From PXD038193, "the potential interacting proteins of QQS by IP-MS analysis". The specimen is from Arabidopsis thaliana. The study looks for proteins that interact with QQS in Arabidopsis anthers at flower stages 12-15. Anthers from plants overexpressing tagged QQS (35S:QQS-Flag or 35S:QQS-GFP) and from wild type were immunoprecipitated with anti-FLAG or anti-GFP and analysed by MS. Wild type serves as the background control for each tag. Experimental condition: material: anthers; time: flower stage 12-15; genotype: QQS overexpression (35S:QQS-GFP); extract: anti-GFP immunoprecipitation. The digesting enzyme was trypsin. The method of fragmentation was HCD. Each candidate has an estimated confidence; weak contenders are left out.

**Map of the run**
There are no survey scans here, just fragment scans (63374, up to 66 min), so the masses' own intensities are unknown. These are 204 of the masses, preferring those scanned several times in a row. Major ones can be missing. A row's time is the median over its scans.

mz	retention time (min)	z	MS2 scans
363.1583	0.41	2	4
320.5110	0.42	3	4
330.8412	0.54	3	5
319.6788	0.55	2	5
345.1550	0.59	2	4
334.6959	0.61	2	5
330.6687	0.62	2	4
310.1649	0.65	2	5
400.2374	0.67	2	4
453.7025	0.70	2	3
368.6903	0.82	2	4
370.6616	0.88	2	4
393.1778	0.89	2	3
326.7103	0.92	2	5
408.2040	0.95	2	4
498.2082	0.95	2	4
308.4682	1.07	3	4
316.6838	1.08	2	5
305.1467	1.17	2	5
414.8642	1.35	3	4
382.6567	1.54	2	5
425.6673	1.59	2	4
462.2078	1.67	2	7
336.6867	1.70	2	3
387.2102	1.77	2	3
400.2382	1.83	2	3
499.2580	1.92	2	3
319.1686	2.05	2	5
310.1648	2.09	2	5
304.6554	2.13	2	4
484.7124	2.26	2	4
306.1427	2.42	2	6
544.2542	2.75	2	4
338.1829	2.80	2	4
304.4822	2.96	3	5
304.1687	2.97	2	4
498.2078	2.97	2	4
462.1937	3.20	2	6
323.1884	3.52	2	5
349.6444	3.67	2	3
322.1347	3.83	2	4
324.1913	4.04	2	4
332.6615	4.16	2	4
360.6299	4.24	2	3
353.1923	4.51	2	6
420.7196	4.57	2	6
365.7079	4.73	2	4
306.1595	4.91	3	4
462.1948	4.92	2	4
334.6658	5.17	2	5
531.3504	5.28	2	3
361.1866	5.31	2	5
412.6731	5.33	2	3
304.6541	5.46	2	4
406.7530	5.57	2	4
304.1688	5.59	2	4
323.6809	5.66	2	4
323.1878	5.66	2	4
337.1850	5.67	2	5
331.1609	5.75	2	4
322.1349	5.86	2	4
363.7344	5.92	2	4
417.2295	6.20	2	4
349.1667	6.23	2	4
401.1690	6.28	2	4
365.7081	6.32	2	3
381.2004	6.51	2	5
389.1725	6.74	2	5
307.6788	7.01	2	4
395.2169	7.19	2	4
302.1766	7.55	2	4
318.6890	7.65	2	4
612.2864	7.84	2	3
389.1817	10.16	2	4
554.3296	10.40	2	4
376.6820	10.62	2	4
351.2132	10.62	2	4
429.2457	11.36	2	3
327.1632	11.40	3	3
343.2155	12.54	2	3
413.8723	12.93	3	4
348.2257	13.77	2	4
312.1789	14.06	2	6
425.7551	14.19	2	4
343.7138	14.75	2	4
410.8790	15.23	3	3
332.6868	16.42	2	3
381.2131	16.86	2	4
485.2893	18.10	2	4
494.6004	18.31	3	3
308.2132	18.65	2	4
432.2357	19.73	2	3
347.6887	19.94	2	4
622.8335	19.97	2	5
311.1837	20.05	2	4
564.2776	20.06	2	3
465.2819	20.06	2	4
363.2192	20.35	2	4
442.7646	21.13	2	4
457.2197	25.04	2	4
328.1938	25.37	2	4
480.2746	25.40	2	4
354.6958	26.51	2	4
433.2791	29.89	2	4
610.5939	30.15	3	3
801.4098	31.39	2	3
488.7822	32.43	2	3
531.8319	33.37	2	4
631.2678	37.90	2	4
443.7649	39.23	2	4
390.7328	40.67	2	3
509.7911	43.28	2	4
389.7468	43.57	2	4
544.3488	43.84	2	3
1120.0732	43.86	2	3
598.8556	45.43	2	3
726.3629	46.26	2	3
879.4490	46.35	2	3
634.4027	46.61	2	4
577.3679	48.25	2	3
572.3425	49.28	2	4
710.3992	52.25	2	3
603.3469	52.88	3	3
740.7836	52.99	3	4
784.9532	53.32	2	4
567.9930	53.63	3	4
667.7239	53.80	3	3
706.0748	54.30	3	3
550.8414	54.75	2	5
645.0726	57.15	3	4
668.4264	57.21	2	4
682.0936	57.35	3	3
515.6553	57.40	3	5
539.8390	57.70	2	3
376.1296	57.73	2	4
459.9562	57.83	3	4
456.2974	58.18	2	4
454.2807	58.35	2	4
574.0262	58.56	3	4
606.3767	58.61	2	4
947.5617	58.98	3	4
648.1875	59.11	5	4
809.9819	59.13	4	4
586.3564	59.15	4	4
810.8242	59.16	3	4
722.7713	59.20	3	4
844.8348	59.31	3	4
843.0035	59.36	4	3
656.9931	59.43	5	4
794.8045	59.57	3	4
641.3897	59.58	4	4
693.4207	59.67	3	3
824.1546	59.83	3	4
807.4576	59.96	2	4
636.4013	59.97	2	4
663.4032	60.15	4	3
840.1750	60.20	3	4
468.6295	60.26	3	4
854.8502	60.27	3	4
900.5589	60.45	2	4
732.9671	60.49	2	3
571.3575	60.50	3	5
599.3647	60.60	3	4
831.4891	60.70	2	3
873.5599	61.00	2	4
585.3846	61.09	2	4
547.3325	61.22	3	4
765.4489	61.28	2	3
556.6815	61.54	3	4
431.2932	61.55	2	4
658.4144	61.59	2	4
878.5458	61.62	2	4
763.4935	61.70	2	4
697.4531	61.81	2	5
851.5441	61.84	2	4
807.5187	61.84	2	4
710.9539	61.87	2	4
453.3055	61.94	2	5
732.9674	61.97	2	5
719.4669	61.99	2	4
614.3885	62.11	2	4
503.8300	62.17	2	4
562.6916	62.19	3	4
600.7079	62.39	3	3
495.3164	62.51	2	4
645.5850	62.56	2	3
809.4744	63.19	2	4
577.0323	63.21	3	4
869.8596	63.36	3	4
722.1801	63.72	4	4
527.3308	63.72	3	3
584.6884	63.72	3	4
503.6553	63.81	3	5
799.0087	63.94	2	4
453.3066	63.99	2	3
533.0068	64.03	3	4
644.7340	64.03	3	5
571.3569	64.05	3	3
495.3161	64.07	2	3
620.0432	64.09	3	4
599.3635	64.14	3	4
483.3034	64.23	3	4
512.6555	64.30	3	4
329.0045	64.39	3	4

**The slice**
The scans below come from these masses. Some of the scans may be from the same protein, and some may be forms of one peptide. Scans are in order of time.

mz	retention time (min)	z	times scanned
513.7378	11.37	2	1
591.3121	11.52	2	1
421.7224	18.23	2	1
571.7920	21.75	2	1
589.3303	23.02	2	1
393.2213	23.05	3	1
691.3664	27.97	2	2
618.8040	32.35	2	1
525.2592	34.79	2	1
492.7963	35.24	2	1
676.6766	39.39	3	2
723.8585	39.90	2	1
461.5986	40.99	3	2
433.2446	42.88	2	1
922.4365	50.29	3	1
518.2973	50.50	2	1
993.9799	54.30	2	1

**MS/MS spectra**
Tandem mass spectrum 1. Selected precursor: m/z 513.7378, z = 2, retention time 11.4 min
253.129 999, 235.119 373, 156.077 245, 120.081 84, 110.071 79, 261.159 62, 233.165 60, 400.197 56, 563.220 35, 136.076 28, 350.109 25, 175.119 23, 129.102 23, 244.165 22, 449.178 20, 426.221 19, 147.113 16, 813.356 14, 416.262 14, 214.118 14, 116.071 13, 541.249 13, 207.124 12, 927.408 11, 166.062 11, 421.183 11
Call: VNYDC(+57.02)TVR
Confidence: good, 90%
Protein: DNA-directed RNA polymerase I subunit 1 (NRPA1, Q9SVY0)
Ion assignments: 136.08 (imm. Y) | 175.12 (y(1)) | 214.12 (b(2)) | 813.36 (y(6)) | 927.41 (y(7))

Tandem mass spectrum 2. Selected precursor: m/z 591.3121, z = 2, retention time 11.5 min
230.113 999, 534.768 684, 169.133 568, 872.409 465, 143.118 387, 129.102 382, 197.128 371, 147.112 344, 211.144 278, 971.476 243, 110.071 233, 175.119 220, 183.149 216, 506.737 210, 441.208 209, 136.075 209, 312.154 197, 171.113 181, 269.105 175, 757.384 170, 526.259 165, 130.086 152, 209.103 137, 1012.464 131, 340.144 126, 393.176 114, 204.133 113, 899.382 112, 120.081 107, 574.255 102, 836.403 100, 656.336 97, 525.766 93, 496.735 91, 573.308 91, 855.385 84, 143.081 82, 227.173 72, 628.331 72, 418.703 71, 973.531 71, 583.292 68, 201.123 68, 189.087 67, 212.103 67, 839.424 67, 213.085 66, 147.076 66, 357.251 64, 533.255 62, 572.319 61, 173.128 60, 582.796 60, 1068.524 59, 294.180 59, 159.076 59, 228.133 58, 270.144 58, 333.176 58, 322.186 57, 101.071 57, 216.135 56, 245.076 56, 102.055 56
Call: LPVDFFKC(+57.02)R
Confidence: firm, 99%
Protein: DNA-directed RNA polymerase I subunit 1 (NRPA1, Q9SVY0)
Ion assignments: 120.08 (imm. F) | 175.12 (y(1)) | 183.15 (a(2)) | 211.14 (b(2)) | 312.15 (int(PVD)) | 525.77 (y(8)-H2O^2) | 526.26 (y(8)-NH3^2) | 534.77 (y(8)^2) | 582.80 (precursor-NH3^2) | 757.38 (y(5)) | 855.39 (y(6)-NH3) | 872.41 (y(6)) | 971.48 (y(7)) | 1068.52 (y(8))

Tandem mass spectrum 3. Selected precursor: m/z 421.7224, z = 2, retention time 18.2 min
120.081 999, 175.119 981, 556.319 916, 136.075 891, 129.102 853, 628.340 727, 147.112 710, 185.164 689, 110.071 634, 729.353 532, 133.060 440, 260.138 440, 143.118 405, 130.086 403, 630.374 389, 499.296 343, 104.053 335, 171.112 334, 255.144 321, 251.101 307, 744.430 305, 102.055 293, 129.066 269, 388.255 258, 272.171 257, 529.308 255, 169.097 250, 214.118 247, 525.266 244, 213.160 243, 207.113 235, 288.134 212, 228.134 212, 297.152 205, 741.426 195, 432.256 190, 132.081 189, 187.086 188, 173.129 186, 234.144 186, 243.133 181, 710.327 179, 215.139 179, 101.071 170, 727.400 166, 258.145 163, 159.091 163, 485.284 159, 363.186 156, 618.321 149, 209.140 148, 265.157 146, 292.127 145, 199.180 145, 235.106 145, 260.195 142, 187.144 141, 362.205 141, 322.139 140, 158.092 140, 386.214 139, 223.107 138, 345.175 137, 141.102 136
Call: LGFYQSK
Confidence: firm, 99%
Protein: At5g52960 (MNB8.2, Q9LVV6)
Ion assignments: 101.07 (imm. Q) | 120.08 (imm. F) | 129.10 (y(1)-H2O) | 130.09 (y(1)-NH3) | 136.08 (imm. Y) | 143.12 (a(2)) | 147.11 (y(1)) | 171.11 (b(2)) | 234.14 (y(2)) | 345.18 (y(3)-NH3) | 362.21 (y(3)) | 525.27 (y(4)) | 729.35 (y(6))

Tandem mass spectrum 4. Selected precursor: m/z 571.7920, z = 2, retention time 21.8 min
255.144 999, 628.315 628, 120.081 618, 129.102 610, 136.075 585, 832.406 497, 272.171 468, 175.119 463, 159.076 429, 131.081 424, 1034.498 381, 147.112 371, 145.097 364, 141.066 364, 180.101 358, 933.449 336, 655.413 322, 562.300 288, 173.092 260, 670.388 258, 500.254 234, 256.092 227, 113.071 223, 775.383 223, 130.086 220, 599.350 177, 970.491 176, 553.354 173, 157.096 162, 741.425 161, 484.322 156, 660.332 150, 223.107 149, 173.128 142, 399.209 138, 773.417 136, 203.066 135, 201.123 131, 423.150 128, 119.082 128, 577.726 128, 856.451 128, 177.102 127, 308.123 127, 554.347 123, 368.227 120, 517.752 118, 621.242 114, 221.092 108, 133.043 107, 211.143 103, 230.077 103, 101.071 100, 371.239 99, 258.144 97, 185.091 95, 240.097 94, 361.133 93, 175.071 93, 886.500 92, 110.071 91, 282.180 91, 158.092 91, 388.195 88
Call: TANDAADLVPR
Confidence: firm, 99%
Protein: Protein unc-13 homolog (PATROL1, Q8RX56)
Ion assignments: 145.10 (a(2)) | 158.09 (y(1)-NH3) | 173.09 (b(2)) | 175.12 (y(1)) | 255.14 (y(2)-NH3) | 272.17 (y(2)) | 371.24 (y(3)) | 484.32 (y(4)) | 599.35 (y(5)) | 670.39 (y(6)) | 741.43 (y(7)) | 856.45 (y(8)) | 970.49 (y(9))
Probable second peptide in the scan: GTDSYGVTTGFGATSHR, 3+, precursor 571.93. Ions: 159.08 (b(2)) | 361.13 (b(4)) | 399.21 (y(3)) | 500.25 (y(4)) | 628.32 (y(6)) | 775.38 (y(7)) | 832.41 (y(8)) | 933.45 (y(9)) | 1034.50 (y(10))

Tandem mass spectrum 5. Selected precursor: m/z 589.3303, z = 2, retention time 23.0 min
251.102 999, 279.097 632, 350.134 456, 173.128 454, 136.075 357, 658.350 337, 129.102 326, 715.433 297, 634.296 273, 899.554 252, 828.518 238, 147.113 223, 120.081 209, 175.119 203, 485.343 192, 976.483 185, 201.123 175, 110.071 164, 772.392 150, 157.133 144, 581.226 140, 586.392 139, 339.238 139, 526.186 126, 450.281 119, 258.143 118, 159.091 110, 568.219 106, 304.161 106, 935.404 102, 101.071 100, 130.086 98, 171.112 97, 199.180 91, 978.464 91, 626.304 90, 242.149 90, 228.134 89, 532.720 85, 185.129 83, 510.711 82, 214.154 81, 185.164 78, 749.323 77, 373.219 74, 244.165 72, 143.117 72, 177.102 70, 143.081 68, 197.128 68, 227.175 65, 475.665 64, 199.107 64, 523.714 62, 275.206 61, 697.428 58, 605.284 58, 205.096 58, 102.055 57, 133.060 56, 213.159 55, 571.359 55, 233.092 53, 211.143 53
Call: DYAIETPLKK
Confidence: good, 90%
Protein: Alpha-amylase 3, chloroplastic (AMY3, Q94A41)
Ion assignments: 102.06 (imm. E) | 129.10 (y(1)-H2O) | 130.09 (y(1)-NH3) | 136.08 (imm. Y) | 147.11 (y(1)) | 157.13 (int(AI-CO)) | 171.11 (int(TP-CO)) | 185.13 (int(AI)) | 199.11 (int(TP)) | 211.14 (int(PL)) | 251.10 (a(2)) | 275.21 (y(2)) | 279.10 (b(2)) | 339.24 (int(PLK)) | 350.13 (b(3)) | 450.28 (y(8)^2) | 485.34 (y(4)) | 586.39 (y(5)) | 697.43 (y(6)-H2O) | 715.43 (y(6)) | 828.52 (y(7)) | 899.55 (y(8))

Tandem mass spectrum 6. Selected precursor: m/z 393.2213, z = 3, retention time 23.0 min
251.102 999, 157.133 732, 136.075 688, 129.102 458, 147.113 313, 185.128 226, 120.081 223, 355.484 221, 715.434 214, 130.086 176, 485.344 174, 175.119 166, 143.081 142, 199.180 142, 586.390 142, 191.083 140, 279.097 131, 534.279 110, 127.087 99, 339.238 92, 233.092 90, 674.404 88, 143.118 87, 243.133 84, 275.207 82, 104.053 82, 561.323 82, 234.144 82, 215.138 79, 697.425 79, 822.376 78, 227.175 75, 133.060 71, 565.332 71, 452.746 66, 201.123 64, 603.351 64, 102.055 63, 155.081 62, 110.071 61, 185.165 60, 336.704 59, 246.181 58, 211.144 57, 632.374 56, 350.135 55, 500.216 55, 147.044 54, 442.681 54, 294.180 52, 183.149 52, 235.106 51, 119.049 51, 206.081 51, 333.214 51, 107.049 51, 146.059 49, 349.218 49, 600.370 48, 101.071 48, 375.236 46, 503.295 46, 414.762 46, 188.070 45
The same neutral mass as scan 5, in a different charge state and at about the same time. The peaks in common include scan 5's b(2), b(3), y(1), y(2), y(4), y(5) and y(6).
Call: DYAIETPLKK
Confidence: firm, 99%
Protein: Alpha-amylase 3, chloroplastic (AMY3, Q94A41)
Ion assignments: 102.06 (imm. E) | 129.10 (y(1)-H2O) | 130.09 (y(1)-NH3) | 136.08 (imm. Y) | 147.11 (y(1)) | 251.10 (a(2)) | 275.21 (y(2)) | 279.10 (b(2)) | 339.24 (int(PLK)) | 349.22 (y(6)-H2O^2) | 350.14 (b(3)) | 414.76 (y(7)^2) | 485.34 (y(4)) | 586.39 (y(5)) | 697.43 (y(6)-H2O) | 715.43 (y(6))

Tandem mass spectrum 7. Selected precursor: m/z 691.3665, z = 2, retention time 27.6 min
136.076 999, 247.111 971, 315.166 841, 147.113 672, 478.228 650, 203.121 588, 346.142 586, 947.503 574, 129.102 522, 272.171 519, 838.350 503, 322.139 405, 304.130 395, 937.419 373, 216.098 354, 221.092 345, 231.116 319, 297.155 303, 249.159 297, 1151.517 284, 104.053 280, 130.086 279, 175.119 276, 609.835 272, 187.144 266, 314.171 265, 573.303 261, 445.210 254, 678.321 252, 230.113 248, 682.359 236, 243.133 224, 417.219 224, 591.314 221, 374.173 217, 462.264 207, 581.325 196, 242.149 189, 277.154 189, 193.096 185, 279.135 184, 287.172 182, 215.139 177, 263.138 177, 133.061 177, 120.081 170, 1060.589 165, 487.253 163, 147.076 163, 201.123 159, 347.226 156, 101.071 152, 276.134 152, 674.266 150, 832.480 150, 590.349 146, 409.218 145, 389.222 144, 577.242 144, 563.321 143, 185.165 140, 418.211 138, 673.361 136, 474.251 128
Call: YGTIDELKDTVK
Confidence: firm, 99%
Protein: Alpha-amylase 3, chloroplastic (AMY3, Q94A41)
Ion assignments: 129.10 (y(1)-H2O) | 130.09 (y(1)-NH3) | 136.08 (imm. Y) | 147.11 (y(1)) | 193.10 (a(2)) | 221.09 (b(2)) | 304.13 (b(3)-H2O) | 322.14 (b(3)) | 347.23 (y(3)) | 417.22 (b(4)-H2O) | 462.26 (y(4)) | 474.25 (y(8)^2) | 581.33 (y(10)^2) | 590.35 (y(5)) | 609.84 (y(11)^2) | 682.36 (precursor-H2O^2) | 832.48 (y(7)) | 947.50 (y(8)) | 1060.59 (y(9))

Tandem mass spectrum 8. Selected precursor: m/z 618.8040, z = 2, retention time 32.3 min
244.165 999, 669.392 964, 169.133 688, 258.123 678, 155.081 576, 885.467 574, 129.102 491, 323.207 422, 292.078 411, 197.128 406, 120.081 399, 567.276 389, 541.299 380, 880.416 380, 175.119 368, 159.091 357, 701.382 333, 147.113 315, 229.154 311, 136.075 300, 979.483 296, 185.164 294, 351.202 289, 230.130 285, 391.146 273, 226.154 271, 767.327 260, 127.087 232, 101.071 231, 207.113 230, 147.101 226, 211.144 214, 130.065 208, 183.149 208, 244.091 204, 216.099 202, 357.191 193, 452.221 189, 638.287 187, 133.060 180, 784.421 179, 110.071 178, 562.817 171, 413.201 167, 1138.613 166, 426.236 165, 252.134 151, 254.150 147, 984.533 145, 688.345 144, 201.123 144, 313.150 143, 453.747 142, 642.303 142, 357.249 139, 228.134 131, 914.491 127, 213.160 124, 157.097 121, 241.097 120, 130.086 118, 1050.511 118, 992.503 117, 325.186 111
Call: WAVIEADYNR
Confidence: firm, 99%
Protein: Transcription factor GTE4 (GTE4, Q9LNC4)
Ion assignments: 136.08 (imm. Y) | 159.09 (imm. W) | 175.12 (y(1)) | 230.13 (a(2)) | 258.12 (b(2)) | 357.19 (b(3)) | 452.22 (y(3)) | 638.29 (y(5)) | 767.33 (y(6)) | 880.42 (y(7)) | 979.48 (y(8)) | 1050.51 (y(9))

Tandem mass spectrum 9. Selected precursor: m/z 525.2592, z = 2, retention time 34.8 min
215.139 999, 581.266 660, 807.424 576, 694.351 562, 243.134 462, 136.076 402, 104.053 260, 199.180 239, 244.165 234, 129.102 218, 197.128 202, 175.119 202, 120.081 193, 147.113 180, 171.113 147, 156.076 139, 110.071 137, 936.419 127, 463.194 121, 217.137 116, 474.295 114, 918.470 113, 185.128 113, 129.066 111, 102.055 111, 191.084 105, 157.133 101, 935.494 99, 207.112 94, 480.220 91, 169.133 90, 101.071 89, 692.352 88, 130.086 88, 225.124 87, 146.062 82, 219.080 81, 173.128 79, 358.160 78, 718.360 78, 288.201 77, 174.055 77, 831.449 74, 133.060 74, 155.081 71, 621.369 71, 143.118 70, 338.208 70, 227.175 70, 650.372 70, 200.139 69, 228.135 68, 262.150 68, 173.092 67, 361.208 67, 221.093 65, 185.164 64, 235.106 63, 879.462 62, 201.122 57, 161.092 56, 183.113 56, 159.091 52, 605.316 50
Call: LEDSMWLR
Confidence: firm, 98%
Protein: Protein unc-13 homolog (PATROL1, Q8RX56)
Ion assignments: 102.06 (imm. E) | 104.05 (imm. M) | 159.09 (imm. W) | 175.12 (y(1)) | 215.14 (a(2)) | 225.12 (b(2)-H2O) | 243.13 (b(2)) | 288.20 (y(2)) | 358.16 (b(3)) | 605.32 (y(4)) | 692.35 (y(5)) | 936.42 (y(7))

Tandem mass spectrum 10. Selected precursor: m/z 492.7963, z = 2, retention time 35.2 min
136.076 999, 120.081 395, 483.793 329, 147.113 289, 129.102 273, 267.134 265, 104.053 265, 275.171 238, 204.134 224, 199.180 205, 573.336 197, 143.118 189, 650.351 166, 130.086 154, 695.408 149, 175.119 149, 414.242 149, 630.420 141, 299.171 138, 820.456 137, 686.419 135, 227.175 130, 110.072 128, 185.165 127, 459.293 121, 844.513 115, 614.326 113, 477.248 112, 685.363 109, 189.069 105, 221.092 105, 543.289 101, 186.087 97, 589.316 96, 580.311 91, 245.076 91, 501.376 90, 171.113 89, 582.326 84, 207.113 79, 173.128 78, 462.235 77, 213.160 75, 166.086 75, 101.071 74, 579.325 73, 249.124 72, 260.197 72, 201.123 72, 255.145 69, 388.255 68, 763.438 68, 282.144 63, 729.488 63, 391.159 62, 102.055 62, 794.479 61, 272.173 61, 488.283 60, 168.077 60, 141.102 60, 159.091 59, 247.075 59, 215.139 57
Call: QGLLNALAGK
Confidence: firm, 99%
Protein: Protein unc-13 homolog (PATROL1, Q8RX56)
Ion assignments: 101.07 (a(1)) | 129.10 (y(1)-H2O) | 130.09 (y(1)-NH3) | 147.11 (y(1)) | 168.08 (b(2)-H2O) | 186.09 (b(2)) | 204.13 (y(2)) | 275.17 (y(3)) | 282.14 (b(3)-NH3) | 299.17 (b(3)) | 388.26 (y(4)) | 459.29 (y(5)) | 483.79 (precursor-H2O^2) | 573.34 (y(6)) | 579.33 (b(6)-H2O) | 580.31 (b(6)-NH3) | 686.42 (y(7))
Probable second peptide in the scan: KGLDPALVAAEAAPR, 3+, precursor 493.62. Ions: 175.12 (y(1)) | 272.17 (y(2)) | 414.24 (y(4)) | 543.29 (y(5)) | 582.33 (b(6)) | 614.33 (y(6)) | 685.36 (y(7)) | 695.41 (b(7)) | 794.48 (b(8))

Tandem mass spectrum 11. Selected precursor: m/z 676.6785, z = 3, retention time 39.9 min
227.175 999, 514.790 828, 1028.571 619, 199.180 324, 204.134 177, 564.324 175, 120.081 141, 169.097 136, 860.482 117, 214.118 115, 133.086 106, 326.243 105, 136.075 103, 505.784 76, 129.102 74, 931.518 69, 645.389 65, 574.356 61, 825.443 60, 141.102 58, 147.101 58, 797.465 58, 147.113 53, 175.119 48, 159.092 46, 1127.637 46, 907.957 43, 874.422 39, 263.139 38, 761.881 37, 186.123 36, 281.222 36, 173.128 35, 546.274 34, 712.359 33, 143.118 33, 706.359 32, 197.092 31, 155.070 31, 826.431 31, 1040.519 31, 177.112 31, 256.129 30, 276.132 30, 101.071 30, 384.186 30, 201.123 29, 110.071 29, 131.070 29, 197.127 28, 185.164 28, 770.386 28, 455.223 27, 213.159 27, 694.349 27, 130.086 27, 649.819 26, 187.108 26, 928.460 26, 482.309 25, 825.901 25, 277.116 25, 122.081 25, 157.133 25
Call: VNFQQISSHLGQQDLEGK
Confidence: good, 90%
Protein: DNA-directed RNA polymerase I subunit 1 (NRPA1, Q9SVY0)
Ion assignments: 101.07 (imm. Q) | 110.07 (imm. H) | 120.08 (imm. F) | 129.10 (y(1)-H2O) | 130.09 (y(1)-NH3) | 147.11 (y(1)) | 186.12 (a(2)) | 187.11 (y(2)-NH3) | 197.09 (b(2)-NH3) | 204.13 (y(2)) | 214.12 (b(2)) | 649.82 (y(12)^2) | 706.36 (y(13)^2) | 761.88 (y(14)-NH3^2) | 770.39 (y(14)^2) | 825.90 (y(15)-NH3^2) | 874.42 (y(8)) | 907.96 (y(16)^2)
Probable second peptide in the scan: LLVPASQAGSLIGK, 2+, precursor 677.41. Ions: 227.18 (b(2)) | 326.24 (b(3)) | 574.36 (y(6)) | 645.39 (y(7)) | 860.48 (y(9)) | 931.52 (y(10)) | 1028.57 (y(11)) | 1127.64 (y(12))

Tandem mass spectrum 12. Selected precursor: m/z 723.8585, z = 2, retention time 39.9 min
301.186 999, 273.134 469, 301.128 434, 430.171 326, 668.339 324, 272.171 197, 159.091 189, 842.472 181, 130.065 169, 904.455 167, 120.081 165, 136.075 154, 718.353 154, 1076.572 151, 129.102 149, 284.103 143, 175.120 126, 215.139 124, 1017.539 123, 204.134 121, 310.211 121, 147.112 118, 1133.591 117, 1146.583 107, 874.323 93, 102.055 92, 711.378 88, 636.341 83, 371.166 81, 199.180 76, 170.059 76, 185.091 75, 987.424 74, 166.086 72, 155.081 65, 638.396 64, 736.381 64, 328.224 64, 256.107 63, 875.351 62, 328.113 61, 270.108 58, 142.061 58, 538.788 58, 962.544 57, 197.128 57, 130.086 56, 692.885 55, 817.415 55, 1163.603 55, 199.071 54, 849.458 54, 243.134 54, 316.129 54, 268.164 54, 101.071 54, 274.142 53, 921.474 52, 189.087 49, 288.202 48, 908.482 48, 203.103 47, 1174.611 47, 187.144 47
Call: NWELSVGC(+57.02)SIPGK
Confidence: firm, 99%
Protein: Alpha-amylase 3, chloroplastic (AMY3, Q94A41)
Ion assignments: 102.06 (imm. E) | 129.10 (y(1)-H2O) | 130.09 (y(1)-NH3) | 147.11 (y(1)) | 155.08 (int(PG)) | 159.09 (imm. W) | 204.13 (y(2)) | 215.14 (int(EL-CO)) | 243.13 (int(EL)) | 268.16 (int(IPG)) | 273.13 (a(2)) | 284.10 (b(2)-NH3) | 301.13 (b(2)) | 301.19 (y(3)) | 316.13 (int(WE)) | 430.17 (b(3)) | 718.35 (y(7)) | 817.42 (y(8)) | 904.46 (y(9)) | 1017.54 (y(10)) | 1146.58 (y(11))

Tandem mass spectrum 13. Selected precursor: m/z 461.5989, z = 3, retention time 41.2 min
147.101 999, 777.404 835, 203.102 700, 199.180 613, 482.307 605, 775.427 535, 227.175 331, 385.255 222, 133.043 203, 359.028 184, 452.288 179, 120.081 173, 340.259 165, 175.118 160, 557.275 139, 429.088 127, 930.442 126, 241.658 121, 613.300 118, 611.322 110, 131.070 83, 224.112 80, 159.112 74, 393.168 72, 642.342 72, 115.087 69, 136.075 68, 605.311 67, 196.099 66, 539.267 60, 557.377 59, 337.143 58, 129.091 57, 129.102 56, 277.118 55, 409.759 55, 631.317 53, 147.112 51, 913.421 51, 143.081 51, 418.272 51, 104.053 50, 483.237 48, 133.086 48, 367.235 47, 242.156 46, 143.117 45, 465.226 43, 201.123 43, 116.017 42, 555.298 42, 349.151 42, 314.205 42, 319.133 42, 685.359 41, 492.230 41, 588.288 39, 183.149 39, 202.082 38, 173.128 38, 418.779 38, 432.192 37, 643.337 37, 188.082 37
Call: LILISSNC(+57.02)PPLR
Confidence: firm, 99%
Protein: Large ribosomal subunit protein eL30x (RPL30C, Q9LSA3) (or a close relative)
Ion assignments: 133.04 (imm. C(cam)) | 175.12 (y(1)) | 199.18 (a(2)) | 227.18 (b(2)) | 241.66 (y(4)^2) | 314.21 (int(LIS)) | 340.26 (b(3)) | 385.26 (y(3)) | 482.31 (y(4)) | 642.34 (y(5)) | 913.42 (y(8)-NH3) | 930.44 (y(8))

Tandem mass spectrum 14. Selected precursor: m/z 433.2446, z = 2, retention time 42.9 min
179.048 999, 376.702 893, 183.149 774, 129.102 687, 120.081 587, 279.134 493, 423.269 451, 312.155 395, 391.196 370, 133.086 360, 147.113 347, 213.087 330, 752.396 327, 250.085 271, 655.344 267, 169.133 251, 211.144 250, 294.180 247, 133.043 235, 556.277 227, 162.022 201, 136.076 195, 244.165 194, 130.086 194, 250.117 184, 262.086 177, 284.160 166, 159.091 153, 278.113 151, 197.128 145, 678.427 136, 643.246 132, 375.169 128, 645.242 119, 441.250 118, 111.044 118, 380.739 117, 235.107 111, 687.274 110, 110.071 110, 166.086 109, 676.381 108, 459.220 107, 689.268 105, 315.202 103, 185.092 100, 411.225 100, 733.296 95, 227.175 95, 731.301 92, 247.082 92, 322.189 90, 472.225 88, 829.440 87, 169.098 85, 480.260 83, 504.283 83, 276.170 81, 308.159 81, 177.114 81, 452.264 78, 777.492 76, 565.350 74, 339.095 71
Against scan 2, this peptide measures about 316.13 Da lighter. The peaks in common include that scan's b(2). Shifted by that mass, divided by the ion's charge: scan 2's y(5) to 441.25 (y(3) here), y(6) to 556.28 (y(4) here), y(7) to 655.34 (y(5) here), y(8) to 752.40 (y(6) here), y(8)^2 to 376.70 (y(6)^2 here).
Call: LPVDFFK
Confidence: firm, 99%
Protein: DNA-directed RNA polymerase I subunit 1 (NRPA1, Q9SVY0)
Ion assignments: 120.08 (imm. F) | 129.10 (y(1)-H2O) | 130.09 (y(1)-NH3) | 147.11 (y(1)) | 183.15 (a(2)) | 211.14 (b(2)) | 276.17 (y(2)-H2O) | 294.18 (y(2)) | 312.16 (int(PVD)) | 376.70 (y(6)^2) | 441.25 (y(3)) | 459.22 (int(PVDF)) | 556.28 (y(4)) | 655.34 (y(5)) | 752.40 (y(6))

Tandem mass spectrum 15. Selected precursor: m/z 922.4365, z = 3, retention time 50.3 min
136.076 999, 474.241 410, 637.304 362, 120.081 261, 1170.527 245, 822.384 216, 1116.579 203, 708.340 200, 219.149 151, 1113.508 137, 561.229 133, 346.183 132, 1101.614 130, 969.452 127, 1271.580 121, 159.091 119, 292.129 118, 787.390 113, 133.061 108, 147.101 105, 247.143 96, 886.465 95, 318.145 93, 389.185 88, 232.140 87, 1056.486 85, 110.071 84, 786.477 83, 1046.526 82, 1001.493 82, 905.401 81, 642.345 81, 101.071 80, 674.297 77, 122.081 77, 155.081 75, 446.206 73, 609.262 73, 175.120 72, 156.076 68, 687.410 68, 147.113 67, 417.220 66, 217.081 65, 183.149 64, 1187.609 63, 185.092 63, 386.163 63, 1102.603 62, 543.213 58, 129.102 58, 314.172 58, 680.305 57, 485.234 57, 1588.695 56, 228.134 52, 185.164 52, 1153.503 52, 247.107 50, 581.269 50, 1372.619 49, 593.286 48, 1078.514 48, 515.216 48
Call: GAYPGYAGDLLVDTTTGGSFNAYGANGR
Confidence: firm, 99%
Protein: Protein EXORDIUM (EXO, Q9ZPE7)
Ion assignments: 101.07 (a(2)) | 120.08 (imm. F) | 136.08 (imm. Y) | 155.08 (int(PG)) | 175.12 (y(1)) | 217.08 (int(DT)) | 232.14 (y(2)) | 292.13 (b(3)) | 318.15 (int(YPG)) | 346.18 (y(3)) | 389.19 (b(4)) | 417.22 (y(4)) | 446.21 (b(5)) | 474.24 (y(5)) | 485.23 (y(9)^2) | 561.23 (int(PGYAGD)) | 581.27 (a(6)) | 609.26 (b(6)) | 637.30 (y(6)) | 680.31 (b(7)) | 708.34 (y(7)) | 822.38 (y(8)) | 969.45 (y(9)) | 1056.49 (y(10)) | 1078.51 (b(11)) | 1113.51 (y(11)) | 1153.50 (y(12)-NH3) | 1170.53 (y(12)) | 1271.58 (y(13)) | 1372.62 (y(14)) | 1588.70 (y(16))

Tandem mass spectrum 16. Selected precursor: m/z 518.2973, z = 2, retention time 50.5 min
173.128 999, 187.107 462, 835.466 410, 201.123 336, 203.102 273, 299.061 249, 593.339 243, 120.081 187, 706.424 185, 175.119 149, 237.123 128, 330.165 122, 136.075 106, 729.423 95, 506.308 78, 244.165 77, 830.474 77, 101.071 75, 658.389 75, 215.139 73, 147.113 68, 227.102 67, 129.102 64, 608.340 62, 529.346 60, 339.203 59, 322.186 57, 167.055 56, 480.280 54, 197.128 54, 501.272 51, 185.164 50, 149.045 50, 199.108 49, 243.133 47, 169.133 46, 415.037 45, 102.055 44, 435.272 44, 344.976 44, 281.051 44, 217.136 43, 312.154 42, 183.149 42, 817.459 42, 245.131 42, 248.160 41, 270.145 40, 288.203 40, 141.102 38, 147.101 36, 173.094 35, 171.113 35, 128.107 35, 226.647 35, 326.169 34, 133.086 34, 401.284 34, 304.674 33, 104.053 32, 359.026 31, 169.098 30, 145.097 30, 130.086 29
Call: SIELSALFR
Confidence: firm, 99%
Protein: Protein unc-13 homolog (PATROL1, Q8RX56)
Ion assignments: 102.06 (imm. E) | 120.08 (imm. F) | 173.13 (a(2)) | 175.12 (y(1)) | 201.12 (b(2)) | 215.14 (int(IE-CO)) | 243.13 (int(IE)) | 312.15 (b(3)-H2O) | 322.19 (y(2)) | 330.17 (b(3)) | 435.27 (y(3)) | 506.31 (y(4)) | 593.34 (y(5)) | 706.42 (y(6)) | 817.46 (y(7)-H2O) | 835.47 (y(7))

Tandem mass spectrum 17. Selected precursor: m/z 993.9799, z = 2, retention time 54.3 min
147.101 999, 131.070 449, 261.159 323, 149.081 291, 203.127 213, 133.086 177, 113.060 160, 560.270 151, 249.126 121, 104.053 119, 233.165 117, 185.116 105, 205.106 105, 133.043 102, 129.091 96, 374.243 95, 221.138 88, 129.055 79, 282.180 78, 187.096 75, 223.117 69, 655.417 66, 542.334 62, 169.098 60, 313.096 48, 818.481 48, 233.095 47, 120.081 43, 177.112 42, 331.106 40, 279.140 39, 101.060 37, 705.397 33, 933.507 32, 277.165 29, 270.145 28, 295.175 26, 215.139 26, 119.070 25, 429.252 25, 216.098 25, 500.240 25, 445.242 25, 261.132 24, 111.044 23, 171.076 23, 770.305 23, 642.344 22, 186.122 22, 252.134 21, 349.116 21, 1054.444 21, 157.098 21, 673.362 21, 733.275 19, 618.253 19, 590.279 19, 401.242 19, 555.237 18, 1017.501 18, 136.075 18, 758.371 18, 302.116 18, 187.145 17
Call: FLLPALYDPTTSAC(+57.02)STMV
Confidence: good, 90%
Protein: Protein EXORDIUM (EXO, Q9ZPE7)
Ion assignments: 104.05 (imm. M) | 120.08 (imm. F) | 133.04 (imm. C(cam)) | 136.08 (imm. Y) | 233.17 (a(2)) | 249.13 (y(2)) | 261.16 (b(2)) | 282.18 (int(LPA)) | 331.11 (int(C(+57.02)ST-H2O)) | 349.12 (int(C(+57.02)ST)) | 374.24 (b(3)) | 445.24 (int(PALY)) | 542.33 (b(5)) | 560.27 (int(PALYD)) | 618.25 (int(PTTSAC(+57.02))) | 655.42 (b(6)) | 818.48 (b(7)) | 933.51 (b(8)) | 1054.44 (y(10))

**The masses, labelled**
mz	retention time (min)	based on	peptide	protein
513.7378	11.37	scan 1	VNYDC(+57.02)TVR	NRPA1
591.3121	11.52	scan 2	LPVDFFKC(+57.02)R	NRPA1
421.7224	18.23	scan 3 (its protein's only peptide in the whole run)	LGFYQSK	MNB8.2 (rests on one peptide)
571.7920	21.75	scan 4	TANDAADLVPR	PATROL1
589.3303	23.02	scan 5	DYAIETPLKK	AMY3
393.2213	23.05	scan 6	DYAIETPLKK	AMY3
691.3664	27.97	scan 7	YGTIDELKDTVK	AMY3
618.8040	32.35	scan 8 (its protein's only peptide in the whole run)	WAVIEADYNR	GTE4 (rests on one peptide)
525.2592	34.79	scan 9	LEDSMWLR	PATROL1
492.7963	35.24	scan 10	QGLLNALAGK	PATROL1
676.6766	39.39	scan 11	VNFQQISSHLGQQDLEGK	NRPA1
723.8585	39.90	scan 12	NWELSVGC(+57.02)SIPGK	AMY3
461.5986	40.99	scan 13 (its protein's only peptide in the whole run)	LILISSNC(+57.02)PPLR	RPL30C (or a close relative) (rests on one peptide)
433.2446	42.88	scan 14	LPVDFFK	NRPA1
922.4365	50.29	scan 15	GAYPGYAGDLLVDTTTGGSFNAYGANGR	EXO
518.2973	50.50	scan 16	SIELSALFR	PATROL1
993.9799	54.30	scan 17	FLLPALYDPTTSAC(+57.02)STMV	EXO

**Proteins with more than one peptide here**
- Scans 1, 2, 11 and 14: 4 peptides of DNA-directed RNA polymerase I subunit 1 (NRPA1, Q9SVY0). These scans cover residues 743-751, 951-968 and 1045-1052 of its 1670 residues.
- Scans 4, 9, 10 and 16: 4 peptides of Protein unc-13 homolog (PATROL1, Q8RX56). These scans cover residues 177-187, 277-286, 769-777 and 863-870 of its 1101 residues.
- Scans 5, 6, 7 and 12: 3 peptides of Alpha-amylase 3, chloroplastic (AMY3, Q94A41). These scans cover residues 111-123, 157-166 and 557-568 of its 887 residues.
- Scans 15 and 17: 2 peptides of Protein EXORDIUM (EXO, Q9ZPE7). These scans cover residues 268-295 and 297-314 of its 314 residues.